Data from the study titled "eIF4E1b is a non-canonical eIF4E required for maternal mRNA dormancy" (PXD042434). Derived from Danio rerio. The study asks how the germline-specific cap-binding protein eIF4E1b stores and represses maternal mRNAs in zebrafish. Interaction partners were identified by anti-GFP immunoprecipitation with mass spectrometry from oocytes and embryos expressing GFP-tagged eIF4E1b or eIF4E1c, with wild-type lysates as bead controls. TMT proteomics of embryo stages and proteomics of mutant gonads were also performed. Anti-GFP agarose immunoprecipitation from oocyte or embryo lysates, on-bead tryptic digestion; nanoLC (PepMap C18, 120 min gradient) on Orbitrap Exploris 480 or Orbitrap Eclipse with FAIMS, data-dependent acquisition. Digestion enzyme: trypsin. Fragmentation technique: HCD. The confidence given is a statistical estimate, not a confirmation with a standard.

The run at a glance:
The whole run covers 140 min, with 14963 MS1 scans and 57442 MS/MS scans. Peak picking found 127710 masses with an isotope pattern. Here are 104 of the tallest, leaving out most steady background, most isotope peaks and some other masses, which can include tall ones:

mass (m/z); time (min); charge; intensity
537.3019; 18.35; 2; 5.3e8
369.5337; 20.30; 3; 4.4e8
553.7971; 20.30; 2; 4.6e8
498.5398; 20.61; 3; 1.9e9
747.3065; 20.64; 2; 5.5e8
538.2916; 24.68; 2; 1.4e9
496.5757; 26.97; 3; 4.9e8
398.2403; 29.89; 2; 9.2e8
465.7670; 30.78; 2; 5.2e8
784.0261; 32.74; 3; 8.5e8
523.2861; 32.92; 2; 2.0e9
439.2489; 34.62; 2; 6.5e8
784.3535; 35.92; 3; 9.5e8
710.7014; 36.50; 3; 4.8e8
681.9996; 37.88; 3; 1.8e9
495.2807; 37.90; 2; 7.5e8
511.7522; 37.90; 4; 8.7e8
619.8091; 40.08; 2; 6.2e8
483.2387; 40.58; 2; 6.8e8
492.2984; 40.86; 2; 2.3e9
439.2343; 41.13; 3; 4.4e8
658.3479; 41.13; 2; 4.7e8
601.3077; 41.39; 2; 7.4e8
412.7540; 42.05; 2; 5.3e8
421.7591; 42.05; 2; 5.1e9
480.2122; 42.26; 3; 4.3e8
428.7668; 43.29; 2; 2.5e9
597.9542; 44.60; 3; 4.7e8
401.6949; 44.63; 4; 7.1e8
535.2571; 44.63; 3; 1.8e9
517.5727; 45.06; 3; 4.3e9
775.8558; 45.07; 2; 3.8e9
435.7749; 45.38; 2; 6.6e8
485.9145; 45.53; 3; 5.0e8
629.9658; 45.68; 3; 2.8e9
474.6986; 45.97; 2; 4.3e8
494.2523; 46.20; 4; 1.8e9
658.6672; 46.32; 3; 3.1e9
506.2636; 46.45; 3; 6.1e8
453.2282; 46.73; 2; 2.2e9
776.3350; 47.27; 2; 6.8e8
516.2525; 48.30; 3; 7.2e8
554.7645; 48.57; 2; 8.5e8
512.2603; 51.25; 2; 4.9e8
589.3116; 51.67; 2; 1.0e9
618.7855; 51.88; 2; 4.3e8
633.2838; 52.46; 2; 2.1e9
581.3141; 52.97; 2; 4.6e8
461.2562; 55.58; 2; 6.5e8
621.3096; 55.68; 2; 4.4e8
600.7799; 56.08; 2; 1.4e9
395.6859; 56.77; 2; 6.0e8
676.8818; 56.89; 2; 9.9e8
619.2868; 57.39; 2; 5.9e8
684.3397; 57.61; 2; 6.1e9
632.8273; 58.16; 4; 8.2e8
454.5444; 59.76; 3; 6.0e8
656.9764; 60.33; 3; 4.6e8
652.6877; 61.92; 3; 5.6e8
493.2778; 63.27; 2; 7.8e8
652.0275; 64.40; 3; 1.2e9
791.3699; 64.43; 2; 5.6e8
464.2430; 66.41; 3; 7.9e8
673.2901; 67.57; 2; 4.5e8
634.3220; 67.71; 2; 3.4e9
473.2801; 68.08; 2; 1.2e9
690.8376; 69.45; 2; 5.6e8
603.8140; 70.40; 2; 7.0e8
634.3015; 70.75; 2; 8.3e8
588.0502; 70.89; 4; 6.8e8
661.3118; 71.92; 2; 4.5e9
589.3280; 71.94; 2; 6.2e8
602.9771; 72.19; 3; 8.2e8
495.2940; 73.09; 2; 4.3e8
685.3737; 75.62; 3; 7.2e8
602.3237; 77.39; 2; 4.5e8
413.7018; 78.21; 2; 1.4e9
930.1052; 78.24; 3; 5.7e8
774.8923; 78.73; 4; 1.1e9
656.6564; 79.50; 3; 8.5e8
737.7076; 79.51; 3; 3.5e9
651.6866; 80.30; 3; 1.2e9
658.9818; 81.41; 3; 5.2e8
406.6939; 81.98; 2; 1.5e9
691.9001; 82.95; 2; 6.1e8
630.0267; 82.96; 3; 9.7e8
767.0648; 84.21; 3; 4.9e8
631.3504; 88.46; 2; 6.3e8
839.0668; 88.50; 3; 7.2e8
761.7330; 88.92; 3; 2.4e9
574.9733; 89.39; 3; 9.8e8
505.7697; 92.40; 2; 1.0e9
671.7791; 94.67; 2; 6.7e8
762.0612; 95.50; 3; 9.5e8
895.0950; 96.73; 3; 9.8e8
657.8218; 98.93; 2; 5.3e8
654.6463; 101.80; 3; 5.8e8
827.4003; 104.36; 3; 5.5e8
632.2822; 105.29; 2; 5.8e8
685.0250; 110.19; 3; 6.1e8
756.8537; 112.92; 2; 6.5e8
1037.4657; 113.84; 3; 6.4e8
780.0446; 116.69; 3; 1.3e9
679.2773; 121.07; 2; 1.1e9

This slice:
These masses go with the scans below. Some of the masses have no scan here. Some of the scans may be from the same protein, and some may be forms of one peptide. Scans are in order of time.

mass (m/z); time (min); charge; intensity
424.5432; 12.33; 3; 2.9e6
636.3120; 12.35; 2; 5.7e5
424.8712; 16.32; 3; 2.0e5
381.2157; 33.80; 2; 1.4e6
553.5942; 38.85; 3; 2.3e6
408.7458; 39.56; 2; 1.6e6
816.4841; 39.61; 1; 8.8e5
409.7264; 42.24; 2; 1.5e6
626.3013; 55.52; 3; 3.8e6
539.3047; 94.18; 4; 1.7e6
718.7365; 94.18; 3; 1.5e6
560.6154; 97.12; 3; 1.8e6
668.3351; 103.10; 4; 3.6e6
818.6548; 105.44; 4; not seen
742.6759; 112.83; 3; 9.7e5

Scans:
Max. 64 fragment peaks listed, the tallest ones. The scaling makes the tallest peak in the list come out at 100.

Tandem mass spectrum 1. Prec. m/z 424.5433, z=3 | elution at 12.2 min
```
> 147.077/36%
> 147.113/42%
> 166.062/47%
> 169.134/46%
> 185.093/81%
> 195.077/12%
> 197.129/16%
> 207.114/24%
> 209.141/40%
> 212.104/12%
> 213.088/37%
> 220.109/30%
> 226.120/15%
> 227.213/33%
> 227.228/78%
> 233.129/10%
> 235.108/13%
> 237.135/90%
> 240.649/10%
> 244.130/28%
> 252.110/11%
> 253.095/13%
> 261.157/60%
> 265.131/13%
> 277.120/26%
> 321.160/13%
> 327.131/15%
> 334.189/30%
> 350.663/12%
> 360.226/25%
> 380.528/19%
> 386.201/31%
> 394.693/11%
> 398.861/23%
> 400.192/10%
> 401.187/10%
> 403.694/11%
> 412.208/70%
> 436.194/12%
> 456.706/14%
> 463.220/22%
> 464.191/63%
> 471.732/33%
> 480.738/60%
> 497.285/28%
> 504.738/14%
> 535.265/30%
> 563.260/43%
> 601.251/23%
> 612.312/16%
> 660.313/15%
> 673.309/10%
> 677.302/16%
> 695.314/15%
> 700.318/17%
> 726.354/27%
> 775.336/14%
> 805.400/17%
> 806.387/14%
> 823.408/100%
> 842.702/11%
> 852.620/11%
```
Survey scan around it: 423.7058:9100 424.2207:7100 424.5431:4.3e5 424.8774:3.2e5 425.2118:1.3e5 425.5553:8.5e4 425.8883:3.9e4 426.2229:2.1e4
Best candidate: DPVHPNDHVNK
Probability correct: 99%
Protein: Fumarate hydratase, mitochondrial (fh, Q7SX99)
Explained peaks:
147.113	y1
261.157	y2
360.226	y3
497.285	y4
612.312	y5
726.354	y6
823.408	y7
412.208	y7 2+
480.738	y8 2+
386.201	y10 3+
213.088	b2
660.313	b6
775.336	b7
456.706	b8 2+
563.260	b10 2+
244.130	y2-NH3
805.400	y7-H2O
806.387	y7-NH3
403.694	y7-NH3 2+
471.732	y8-H2O 2+
195.077	b2-H2O
185.093	a2
169.134	internal PV-CO
197.129	internal PV
209.141	internal VH-CO
212.104	internal PN
237.135	internal VH
253.095	internal DH
327.131	internal PND
334.189	internal PVH
464.191	internal HPND
677.302	internal PNDHVN

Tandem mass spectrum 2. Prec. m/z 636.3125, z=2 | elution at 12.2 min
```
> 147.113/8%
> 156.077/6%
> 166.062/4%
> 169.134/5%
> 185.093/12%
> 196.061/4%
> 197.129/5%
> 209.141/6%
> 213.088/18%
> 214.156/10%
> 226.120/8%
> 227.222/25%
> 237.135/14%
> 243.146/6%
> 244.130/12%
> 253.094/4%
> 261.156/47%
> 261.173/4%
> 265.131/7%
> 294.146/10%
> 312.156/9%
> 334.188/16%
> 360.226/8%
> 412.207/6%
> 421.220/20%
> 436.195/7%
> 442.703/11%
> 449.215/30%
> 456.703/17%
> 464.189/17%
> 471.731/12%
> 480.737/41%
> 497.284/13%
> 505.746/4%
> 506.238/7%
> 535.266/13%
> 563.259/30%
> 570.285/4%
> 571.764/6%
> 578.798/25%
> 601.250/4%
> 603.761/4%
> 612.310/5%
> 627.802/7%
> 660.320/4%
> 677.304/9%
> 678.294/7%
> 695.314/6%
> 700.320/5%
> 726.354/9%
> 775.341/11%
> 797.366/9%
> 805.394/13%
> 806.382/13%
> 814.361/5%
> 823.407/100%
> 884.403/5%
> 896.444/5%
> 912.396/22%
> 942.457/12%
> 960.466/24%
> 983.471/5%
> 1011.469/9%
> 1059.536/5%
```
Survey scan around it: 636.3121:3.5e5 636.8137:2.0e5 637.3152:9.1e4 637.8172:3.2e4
The same neutral mass as scan 1, in a different charge state and at about the same time. Shared peaks include that scan's y2, y3, y4, y5, y6, y7, y7 2+ and y8 2+.
Best candidate: DPVHPNDHVNK
Probability correct: 99%
Protein: Fumarate hydratase, mitochondrial (fh, Q7SX99)
Explained peaks:
147.113	y1
261.156	y2
360.226	y3
497.284	y4
612.310	y5
726.354	y6
823.407	y7
412.207	y7 2+
960.466	y8
480.737	y8 2+
1059.536	y9
578.798	y10 2+
213.088	b2
312.156	b3
449.215	b4
775.341	b7
912.396	b8
456.703	b8 2+
1011.469	b9
506.238	b9 2+
563.259	b10 2+
243.146	y2-H2O
244.130	y2-NH3
805.394	y7-H2O
806.382	y7-NH3
942.457	y8-H2O
471.731	y8-H2O 2+
570.285	y10-NH3 2+
294.146	b3-H2O
185.093	a2
421.220	a4
884.403	a8
983.471	a9
627.802	p-NH3 2+
169.134	internal PV-CO
197.129	internal PV
209.141	internal VH-CO
237.135	internal VH
253.094	internal DH
334.188	internal PVH
464.189	internal HPND
677.304	internal PNDHVN

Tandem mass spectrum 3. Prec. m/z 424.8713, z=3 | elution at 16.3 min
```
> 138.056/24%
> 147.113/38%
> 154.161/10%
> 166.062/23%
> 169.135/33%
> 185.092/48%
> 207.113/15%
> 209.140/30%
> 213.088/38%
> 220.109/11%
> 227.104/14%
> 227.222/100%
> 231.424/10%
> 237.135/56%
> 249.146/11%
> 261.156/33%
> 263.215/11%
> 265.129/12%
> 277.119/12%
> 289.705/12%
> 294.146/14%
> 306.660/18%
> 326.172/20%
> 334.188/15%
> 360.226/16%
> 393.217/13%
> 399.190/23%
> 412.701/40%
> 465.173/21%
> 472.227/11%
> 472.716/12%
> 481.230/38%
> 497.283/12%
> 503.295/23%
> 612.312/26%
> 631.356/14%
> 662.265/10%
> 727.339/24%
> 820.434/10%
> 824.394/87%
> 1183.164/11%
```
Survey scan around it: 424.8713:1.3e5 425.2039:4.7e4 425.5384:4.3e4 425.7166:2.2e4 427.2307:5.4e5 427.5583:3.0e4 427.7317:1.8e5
Compared with scan 2, this peptide measures about 0.98 Da heavier. Shared peaks include scan 2's b2, y1, y2, y3, y4 and y5. Shifted by that mass, divided by the ion's charge: scan 2's y6 to 727.339, y7 to 824.394, y7 2+ to 412.701, y8 2+ to 481.230.
Best candidate: DPVHPN(+0.98)DHVNK
Probability correct: 99%
Protein: Fumarate hydratase, mitochondrial (fh, Q7SX99)
Explained peaks:
147.113	y1
261.156	y2
360.226	y3
497.283	y4
249.146	y4 2+
612.312	y5
306.660	y5 2+
727.339	y6
824.394	y7
412.701	y7 2+
481.230	y8 2+
213.088	b2
472.227	y8-H2O 2+
472.716	y8-NH3 2+
294.146	b3-H2O
185.092	a2
209.140	internal VH-CO
237.135	internal VH
334.188	internal PVH
465.173	internal HPN(+0.98)D

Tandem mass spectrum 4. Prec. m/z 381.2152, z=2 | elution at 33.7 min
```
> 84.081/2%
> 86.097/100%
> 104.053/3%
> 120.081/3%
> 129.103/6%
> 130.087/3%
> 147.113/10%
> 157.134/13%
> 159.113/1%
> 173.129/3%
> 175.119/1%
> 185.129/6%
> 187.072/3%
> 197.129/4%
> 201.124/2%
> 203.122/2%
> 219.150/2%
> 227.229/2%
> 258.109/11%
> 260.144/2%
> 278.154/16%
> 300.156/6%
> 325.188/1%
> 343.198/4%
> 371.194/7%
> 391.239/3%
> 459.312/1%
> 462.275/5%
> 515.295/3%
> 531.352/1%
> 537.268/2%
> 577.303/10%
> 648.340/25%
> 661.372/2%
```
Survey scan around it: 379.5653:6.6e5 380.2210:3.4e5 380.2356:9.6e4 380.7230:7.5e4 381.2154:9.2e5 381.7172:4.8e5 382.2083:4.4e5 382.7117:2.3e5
Best candidate: IADAIMK
Probability correct: 99%
Protein: Fumarate hydratase, mitochondrial (fh, Q7SX99)
Explained peaks:
147.113	y1
278.154	y2
391.239	y3
462.275	y4
577.303	y5
648.340	y6
185.129	b2
300.156	b3
371.194	b4
129.103	y1-H2O
130.087	y1-NH3
260.144	y2-H2O
157.134	a2
343.198	a4
187.072	internal AD
258.109	internal ADA
84.081	imm K-NH3
86.097	imm L/I
104.053	imm M

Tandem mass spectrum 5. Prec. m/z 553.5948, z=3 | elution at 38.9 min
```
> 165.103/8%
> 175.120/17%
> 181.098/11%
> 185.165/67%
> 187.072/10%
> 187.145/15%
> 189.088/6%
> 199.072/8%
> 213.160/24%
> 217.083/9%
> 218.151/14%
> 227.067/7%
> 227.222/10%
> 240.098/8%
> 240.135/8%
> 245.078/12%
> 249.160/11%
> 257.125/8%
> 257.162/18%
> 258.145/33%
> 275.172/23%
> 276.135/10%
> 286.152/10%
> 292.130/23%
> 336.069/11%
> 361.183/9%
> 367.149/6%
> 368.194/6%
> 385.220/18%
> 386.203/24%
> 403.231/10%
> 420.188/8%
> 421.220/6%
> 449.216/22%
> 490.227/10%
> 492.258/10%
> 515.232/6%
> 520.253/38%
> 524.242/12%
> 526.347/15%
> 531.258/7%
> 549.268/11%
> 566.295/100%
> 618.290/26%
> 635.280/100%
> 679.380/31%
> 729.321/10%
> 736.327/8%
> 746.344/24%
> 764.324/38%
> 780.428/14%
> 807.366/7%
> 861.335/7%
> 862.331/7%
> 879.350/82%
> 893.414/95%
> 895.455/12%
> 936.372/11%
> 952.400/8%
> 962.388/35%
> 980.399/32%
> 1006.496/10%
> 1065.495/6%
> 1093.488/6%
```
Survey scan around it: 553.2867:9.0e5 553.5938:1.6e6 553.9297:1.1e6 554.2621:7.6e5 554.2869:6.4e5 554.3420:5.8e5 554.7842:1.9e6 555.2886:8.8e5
Best candidate: REYADEDTIYQQK
Probability correct: 99%
Protein: Ubiquitin thioesterase (otub1a, Q6DH16)
Explained peaks:
275.172	y2
403.231	y3
566.295	y4
679.380	y5
780.428	y6
895.455	y7
286.152	b2
449.216	b3
520.253	b4
635.280	b5
764.324	b6
879.350	b7
980.399	b8
1093.488	b9
257.162	y2-H2O
258.145	y2-NH3
385.220	y3-H2O
386.203	y3-NH3
549.268	y4-NH3
1006.496	y8-H2O
861.335	b7-H2O
862.331	b7-NH3
962.388	b8-H2O
421.220	a3
492.258	a4
736.327	a6
952.400	a8
1065.495	a9
187.072	internal AD
189.088	internal DT-CO
199.072	internal DT-H2O
217.083	internal DT
227.067	internal DE-H2O
245.078	internal DE
257.125	internal QQ
292.130	internal YQ
420.188	internal YQQ

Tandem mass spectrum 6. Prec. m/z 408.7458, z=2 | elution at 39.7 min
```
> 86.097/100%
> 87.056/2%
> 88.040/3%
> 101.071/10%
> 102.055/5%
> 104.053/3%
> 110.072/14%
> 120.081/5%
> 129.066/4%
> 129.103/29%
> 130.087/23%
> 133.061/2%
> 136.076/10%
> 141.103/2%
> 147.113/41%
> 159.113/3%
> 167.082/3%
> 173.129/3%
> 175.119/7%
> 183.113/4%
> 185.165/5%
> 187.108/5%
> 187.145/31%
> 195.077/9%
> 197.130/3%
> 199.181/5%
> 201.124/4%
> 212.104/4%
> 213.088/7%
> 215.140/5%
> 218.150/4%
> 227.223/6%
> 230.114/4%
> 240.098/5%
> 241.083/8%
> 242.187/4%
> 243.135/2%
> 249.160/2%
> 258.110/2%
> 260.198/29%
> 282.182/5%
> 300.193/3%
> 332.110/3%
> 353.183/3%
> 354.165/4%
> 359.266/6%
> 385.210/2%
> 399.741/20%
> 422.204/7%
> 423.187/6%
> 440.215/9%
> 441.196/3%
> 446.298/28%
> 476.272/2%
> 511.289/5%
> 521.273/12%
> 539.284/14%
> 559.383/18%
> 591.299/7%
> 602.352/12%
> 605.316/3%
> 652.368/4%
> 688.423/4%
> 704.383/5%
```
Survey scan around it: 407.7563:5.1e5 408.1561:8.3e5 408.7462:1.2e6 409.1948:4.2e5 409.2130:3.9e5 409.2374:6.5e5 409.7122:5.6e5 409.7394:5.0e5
Best candidate: QELSVLK
Probability correct: 99%
Protein: Ubiquitin thioesterase (otub1a, Q6DH16)
Explained peaks:
147.113	y1
260.198	y2
359.266	y3
446.298	y4
559.383	y5
688.423	y6
258.110	b2
129.103	y1-H2O
130.087	y1-NH3
242.187	y2-H2O
215.140	y4-NH3 2+
240.098	b2-H2O
241.083	b2-NH3
353.183	b3-H2O
354.165	b3-NH3
440.215	b4-H2O
441.196	b4-NH3
539.284	b5-H2O
652.368	b6-H2O
101.071	a1
230.114	a2
399.741	p-H2O 2+
159.113	internal SV-CO
173.129	internal LS-CO
183.113	internal LS-H2O
187.108	internal SV
201.124	internal LS
243.135	internal EL
282.182	internal LSV-H2O
300.193	internal LSV
86.097	imm L/I
102.055	imm E

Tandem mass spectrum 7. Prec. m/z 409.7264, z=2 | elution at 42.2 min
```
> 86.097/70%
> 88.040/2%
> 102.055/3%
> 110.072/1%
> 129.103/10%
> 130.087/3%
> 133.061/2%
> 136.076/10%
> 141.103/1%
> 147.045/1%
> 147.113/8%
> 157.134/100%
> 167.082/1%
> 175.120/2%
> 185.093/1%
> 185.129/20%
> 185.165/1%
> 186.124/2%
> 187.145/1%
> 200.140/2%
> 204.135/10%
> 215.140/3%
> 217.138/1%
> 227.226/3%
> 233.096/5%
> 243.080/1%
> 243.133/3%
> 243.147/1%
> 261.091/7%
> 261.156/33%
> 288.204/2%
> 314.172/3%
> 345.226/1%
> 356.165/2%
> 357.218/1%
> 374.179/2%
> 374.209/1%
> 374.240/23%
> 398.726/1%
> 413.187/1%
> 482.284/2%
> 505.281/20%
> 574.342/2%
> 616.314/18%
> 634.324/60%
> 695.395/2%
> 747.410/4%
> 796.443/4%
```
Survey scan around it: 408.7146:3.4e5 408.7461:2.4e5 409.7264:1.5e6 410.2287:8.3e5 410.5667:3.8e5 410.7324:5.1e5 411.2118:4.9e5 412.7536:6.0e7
Best candidate: AIEMLGGK
Probability correct: 99%
Protein: Fumarate hydratase, mitochondrial (fh, Q7SX99)
Explained peaks:
147.113	y1
204.135	y2
261.156	y3
374.240	y4
505.281	y5
634.324	y6
747.410	y7
374.209	y7 2+
185.129	b2
314.172	b3
129.103	y1-H2O
130.087	y1-NH3
186.124	y2-H2O
243.147	y3-H2O
357.218	y4-NH3
616.314	y6-H2O
157.134	a2
215.140	internal IE-CO
233.096	internal EM-CO
243.080	internal EM-H2O
243.133	internal IE
261.091	internal EM
86.097	imm L/I
102.055	imm E
Another precursor seems to contribute: YGVITNVHVAR, 3+, precursor 410.23. Ions: y1 175.120, y3 345.226, y4 482.284, y6 695.395, y7 796.443

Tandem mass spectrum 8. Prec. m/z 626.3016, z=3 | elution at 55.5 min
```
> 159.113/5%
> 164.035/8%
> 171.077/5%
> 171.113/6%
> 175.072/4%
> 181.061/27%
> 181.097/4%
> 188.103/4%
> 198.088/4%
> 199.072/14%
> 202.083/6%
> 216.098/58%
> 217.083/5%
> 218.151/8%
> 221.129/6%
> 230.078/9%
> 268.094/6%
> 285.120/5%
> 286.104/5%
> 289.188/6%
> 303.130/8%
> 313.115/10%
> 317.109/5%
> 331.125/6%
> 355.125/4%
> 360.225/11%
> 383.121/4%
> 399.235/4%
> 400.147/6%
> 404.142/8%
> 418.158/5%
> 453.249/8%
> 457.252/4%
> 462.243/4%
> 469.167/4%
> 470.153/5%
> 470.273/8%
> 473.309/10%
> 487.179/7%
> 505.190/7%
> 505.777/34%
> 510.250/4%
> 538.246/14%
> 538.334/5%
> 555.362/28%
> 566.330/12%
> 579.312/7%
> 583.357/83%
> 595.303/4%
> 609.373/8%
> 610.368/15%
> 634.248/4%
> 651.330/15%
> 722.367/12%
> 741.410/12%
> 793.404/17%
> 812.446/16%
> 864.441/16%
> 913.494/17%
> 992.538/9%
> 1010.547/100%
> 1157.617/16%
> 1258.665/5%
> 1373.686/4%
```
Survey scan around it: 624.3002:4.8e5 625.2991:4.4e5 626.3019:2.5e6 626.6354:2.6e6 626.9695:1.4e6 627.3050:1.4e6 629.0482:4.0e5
Best candidate: SQSSNDTFPTAMHIAAAK
Probability correct: 99%
Protein: Fumarate hydratase, mitochondrial (fh, Q7SX99)
Explained peaks:
218.151	y2
289.188	y3
360.225	y4
473.309	y5
610.368	y6
741.410	y7
812.446	y8
913.494	y9
457.252	y9 2+
1010.547	y10
505.777	y10 2+
1157.617	y11
579.312	y11 2+
1258.665	y12
1373.686	y13
216.098	b2
303.130	b3
992.538	y10-H2O
198.088	b2-H2O
199.072	b2-NH3
285.120	b3-H2O
286.104	b3-NH3
487.179	b5-NH3
188.103	a2
175.072	internal SS
202.083	internal SN
217.083	internal DT
230.078	internal ND
313.115	internal NDT-H2O
317.109	internal SND
331.125	internal NDT
404.142	internal SSND
418.158	internal SNDT
538.246	internal PTAMH
651.330	internal PTAMHI

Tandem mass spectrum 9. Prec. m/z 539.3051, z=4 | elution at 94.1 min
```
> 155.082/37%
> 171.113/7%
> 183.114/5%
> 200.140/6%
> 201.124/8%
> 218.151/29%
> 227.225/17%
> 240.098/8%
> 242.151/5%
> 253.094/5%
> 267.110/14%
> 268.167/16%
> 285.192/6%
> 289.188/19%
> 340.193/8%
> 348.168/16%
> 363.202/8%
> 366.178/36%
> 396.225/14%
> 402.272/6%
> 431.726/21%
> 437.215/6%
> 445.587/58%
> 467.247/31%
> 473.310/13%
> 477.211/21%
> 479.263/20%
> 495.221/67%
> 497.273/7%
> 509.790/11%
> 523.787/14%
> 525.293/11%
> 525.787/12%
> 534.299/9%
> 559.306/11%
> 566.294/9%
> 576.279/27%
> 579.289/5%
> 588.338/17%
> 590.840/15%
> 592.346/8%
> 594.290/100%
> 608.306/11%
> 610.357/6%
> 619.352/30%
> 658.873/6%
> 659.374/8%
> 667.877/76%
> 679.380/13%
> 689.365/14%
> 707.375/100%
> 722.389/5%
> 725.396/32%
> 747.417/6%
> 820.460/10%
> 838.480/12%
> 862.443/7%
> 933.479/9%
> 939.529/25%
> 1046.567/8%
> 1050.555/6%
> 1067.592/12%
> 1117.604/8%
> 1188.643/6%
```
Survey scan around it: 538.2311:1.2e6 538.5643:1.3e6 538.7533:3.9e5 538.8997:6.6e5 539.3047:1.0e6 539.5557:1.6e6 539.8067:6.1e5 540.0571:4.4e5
Best candidate: EVHEVLLPGLQTLHDALAAK
Probability correct: 99%
Protein: Fumarate hydratase, mitochondrial (fh, Q7SX99)
Explained peaks:
218.151	y2
289.188	y3
402.272	y4
473.310	y5
588.338	y6
725.396	y7
363.202	y7 2+
838.480	y8
939.529	y9
1067.592	y10
534.299	y10 2+
590.840	y11 2+
619.352	y12 2+
667.877	y13 2+
445.587	y13 3+
366.178	b3
495.221	b4
594.290	b5
707.375	b6
820.460	b7
200.140	y2-H2O
1050.555	y10-NH3
525.293	y10-H2O 2+
525.787	y10-NH3 2+
348.168	b3-H2O
477.211	b4-H2O
576.279	b5-H2O
689.365	b6-H2O
201.124	a2
566.294	a5
679.380	a6
155.082	internal PG
171.113	internal GL
242.151	internal LQ
253.094	internal HD
267.110	internal HE
268.167	internal LPG
396.225	internal PGLQ
437.215	internal LHDA
479.263	internal HEVL
497.273	internal PGLQT
610.357	internal PGLQTL

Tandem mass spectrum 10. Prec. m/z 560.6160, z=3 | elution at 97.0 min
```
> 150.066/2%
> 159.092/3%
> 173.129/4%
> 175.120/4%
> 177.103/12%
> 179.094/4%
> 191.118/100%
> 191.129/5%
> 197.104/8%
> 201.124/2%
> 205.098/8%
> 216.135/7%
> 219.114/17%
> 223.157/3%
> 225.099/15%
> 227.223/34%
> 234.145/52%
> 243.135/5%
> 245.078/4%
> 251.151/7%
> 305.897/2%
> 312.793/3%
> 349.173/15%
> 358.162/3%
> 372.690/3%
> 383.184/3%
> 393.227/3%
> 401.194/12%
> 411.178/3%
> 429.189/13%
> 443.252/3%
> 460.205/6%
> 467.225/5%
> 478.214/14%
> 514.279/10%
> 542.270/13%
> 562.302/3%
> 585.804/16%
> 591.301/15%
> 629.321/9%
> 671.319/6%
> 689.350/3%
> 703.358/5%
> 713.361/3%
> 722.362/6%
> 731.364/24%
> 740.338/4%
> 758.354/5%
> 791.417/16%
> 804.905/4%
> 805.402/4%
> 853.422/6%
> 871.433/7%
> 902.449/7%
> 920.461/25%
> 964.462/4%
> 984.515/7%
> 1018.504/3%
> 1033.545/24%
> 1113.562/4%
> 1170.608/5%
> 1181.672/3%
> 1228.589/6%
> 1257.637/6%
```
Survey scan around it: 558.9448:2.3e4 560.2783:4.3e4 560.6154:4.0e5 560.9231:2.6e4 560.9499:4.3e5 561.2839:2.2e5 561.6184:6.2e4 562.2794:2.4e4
Best candidate: AFGFSHLESLLEDSK
Probability correct: 99%
Protein: Ubiquitin thioesterase (otub1a, Q6DH16)
Explained peaks:
234.145	y2
349.173	y3
478.214	y4
591.301	y5
791.417	y7
920.461	y8
1033.545	y9
1170.608	y10
585.804	y10 2+
1257.637	y11
629.321	y11 2+
731.364	y13 2+
804.905	y14 2+
219.114	b2
216.135	y2-H2O
460.205	y4-H2O
902.449	y8-H2O
722.362	y13-H2O 2+
191.118	a2
173.129	internal SL-CO
177.103	internal FG-CO
197.104	internal SH-CO
201.124	internal SL
205.098	internal FG
223.157	internal HL-CO
225.099	internal SH
243.135	internal LE
245.078	internal ED
251.151	internal HL
358.162	internal LED
429.189	internal GFSH
443.252	internal LESL
467.225	internal SHLE
805.402	y14 2+ isotope

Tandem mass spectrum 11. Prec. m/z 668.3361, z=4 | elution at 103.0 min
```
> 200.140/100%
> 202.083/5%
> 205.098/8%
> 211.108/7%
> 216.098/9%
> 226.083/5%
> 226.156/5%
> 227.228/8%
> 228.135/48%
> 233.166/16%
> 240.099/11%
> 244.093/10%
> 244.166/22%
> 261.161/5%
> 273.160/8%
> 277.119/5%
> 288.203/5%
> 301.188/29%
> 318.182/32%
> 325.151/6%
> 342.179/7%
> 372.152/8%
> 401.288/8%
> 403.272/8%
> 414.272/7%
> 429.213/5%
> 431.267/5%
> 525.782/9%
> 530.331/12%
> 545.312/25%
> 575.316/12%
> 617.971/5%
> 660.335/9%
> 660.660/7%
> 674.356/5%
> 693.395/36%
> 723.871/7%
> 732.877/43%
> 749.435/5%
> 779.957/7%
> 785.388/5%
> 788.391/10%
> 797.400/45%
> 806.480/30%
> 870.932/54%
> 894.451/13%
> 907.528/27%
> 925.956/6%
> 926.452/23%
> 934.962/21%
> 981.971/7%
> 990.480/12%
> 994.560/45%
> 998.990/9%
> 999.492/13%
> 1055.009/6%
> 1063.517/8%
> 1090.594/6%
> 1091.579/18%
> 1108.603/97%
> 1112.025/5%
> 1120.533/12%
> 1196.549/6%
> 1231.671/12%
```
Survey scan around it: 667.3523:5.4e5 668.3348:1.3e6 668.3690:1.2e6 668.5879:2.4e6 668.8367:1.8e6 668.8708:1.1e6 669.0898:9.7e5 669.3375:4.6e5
Best candidate: LGFLNEQQFEEWVRPHDMLGPK
Probability correct: 99%
Protein: Fumarate hydratase, mitochondrial (fh, Q7SX99)
Explained peaks:
244.166	y2
301.188	y3
414.272	y4
273.160	y5 2+
660.335	y6
797.400	y7
894.451	y8
525.782	y9 2+
575.316	y10 2+
732.877	y12 2+
870.932	y14 2+
934.962	y15 2+
998.990	y16 2+
1120.533	y18 2+
318.182	b3
431.267	b4
545.312	b5
674.356	b6
1063.517	b17 2+
226.156	y2-H2O
723.871	y12-H2O 2+
788.391	y13-H2O 2+
925.956	y15-H2O 2+
926.452	y15-NH3 2+
990.480	y16-NH3 2+
1112.025	y18-NH3 2+
785.388	b7-NH3
403.272	a4
205.098	internal GF
216.098	internal NE-CO
226.083	internal NE-H2O
233.166	internal FL-CO
244.093	internal NE
261.161	internal FL
277.119	internal FE
372.152	internal NEQ
999.492	y16 2+ isotope
Another precursor seems to contribute: NLNSTLYELLR, 2+, precursor 668.37. Ions: b2 228.135, y2 288.203, b3 342.179, y3 401.288, b4 429.213, y4 530.331, y5 693.395, y6 806.480, y7 907.528, y8 994.560, y9 1108.603

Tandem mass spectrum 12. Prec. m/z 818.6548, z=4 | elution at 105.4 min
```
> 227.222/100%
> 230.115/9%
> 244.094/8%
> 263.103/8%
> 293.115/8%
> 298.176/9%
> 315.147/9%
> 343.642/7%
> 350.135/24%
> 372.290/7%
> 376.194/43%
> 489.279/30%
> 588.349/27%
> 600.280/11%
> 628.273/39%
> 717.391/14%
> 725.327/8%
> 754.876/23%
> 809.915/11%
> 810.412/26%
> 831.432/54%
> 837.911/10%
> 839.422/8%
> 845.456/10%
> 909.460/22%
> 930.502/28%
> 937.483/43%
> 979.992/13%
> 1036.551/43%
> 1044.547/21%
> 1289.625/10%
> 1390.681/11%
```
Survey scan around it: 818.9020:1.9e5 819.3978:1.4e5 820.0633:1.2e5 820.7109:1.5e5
Best candidate: LDDHFPLVVWQTGSGTQTNMNVNEVISNR
Probability correct: 99%
Protein: Fumarate hydratase, mitochondrial (fh, Q7SX99)
Explained peaks:
376.194	y3
489.279	y4
588.349	y5
717.391	y6
831.432	y7
930.502	y8
1044.547	y9
1289.625	y11
1390.681	y12
628.273	b5
725.327	b6
937.483	b8
1036.551	b9
754.876	b13 2+
600.280	a5
230.115	internal QT
244.094	internal NE
315.147	internal WQ

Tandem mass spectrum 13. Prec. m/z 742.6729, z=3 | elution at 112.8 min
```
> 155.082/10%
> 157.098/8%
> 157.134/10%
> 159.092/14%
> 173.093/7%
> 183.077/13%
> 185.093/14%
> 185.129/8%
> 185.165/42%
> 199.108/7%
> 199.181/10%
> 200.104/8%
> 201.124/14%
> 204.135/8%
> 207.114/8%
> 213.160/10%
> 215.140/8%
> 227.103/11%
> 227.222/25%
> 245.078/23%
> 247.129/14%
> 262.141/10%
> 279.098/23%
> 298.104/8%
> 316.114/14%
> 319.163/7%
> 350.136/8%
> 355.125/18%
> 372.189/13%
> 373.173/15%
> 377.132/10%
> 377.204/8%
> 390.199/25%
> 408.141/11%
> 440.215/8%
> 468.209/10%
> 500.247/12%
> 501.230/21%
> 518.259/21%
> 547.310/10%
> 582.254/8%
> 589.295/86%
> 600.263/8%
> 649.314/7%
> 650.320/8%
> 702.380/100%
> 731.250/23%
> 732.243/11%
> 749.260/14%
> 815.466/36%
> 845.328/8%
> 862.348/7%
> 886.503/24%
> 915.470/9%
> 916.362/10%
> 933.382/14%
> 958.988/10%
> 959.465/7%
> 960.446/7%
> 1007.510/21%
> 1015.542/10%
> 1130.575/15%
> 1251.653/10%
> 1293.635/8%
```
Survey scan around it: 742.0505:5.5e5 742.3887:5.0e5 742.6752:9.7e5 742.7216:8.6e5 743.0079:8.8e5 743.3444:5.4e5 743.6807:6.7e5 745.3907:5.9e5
Best candidate: EADGLNC[+45.9877]LAYDEAIIAQQDK
Probability correct: 90%
Protein: Ubiquitin thioesterase (otub1a, Q6DH16)
Explained peaks:
262.141	y2
390.199	y3
518.259	y4
589.295	y5
702.380	y6
815.466	y7
886.503	y8
1015.542	y9
1130.575	y10
1293.635	y11
316.114	b3
600.263	b6
749.260	b7
862.348	b8
933.382	b9
372.189	y3-H2O
373.173	y3-NH3
500.247	y4-H2O
501.230	y4-NH3
183.077	b2-H2O
298.104	b3-H2O
355.125	b4-H2O
468.209	b5-H2O
582.254	b6-H2O
731.250	b7-H2O
916.362	b9-NH3
173.093	a2
157.134	internal LA-CO
185.129	internal LA
200.104	internal AQ
245.078	internal DE
279.098	internal YD
350.136	internal AYD
377.132	internal LNC[+45.9877]
408.141	internal YDE

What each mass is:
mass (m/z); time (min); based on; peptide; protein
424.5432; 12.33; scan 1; DPVHPNDHVNK; fh
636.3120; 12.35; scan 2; DPVHPNDHVNK; fh
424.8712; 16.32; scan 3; DPVHPN(+0.98)DHVNK; fh
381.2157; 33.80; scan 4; IADAIMK; fh
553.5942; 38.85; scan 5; REYADEDTIYQQK; otub1a
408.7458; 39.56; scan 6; QELSVLK; otub1a
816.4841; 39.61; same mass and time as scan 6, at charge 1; QELSVLK; otub1a
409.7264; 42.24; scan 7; AIEMLGGK; fh
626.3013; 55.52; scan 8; SQSSNDTFPTAMHIAAAK; fh
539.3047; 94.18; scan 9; EVHEVLLPGLQTLHDALAAK; fh
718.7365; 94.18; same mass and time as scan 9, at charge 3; EVHEVLLPGLQTLHDALAAK; fh
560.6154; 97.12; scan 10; AFGFSHLESLLEDSK; otub1a
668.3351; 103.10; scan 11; LGFLNEQQFEEWVRPHDMLGPK; fh
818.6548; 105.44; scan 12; LDDHFPLVVWQTGSGTQTNMNVNEVISNR; fh
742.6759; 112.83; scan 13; EADGLNC[+45.9877]LAYDEAIIAQQDK; otub1a

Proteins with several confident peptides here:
- Scans 1, 2, 3, 4, 7, 8, 9, 11 and 12: 7 peptides of Fumarate hydratase, mitochondrial (fh, Q7SX99). These scans cover residues 115-121, 131-167, 172-220 and 488-509 of its 509 residues.
- Scans 5, 6, 10 and 13: 4 peptides of Ubiquitin thioesterase (otub1a, Q6DH16). These scans cover residues 13-32, 48-67 and 91-105 of its 267 residues.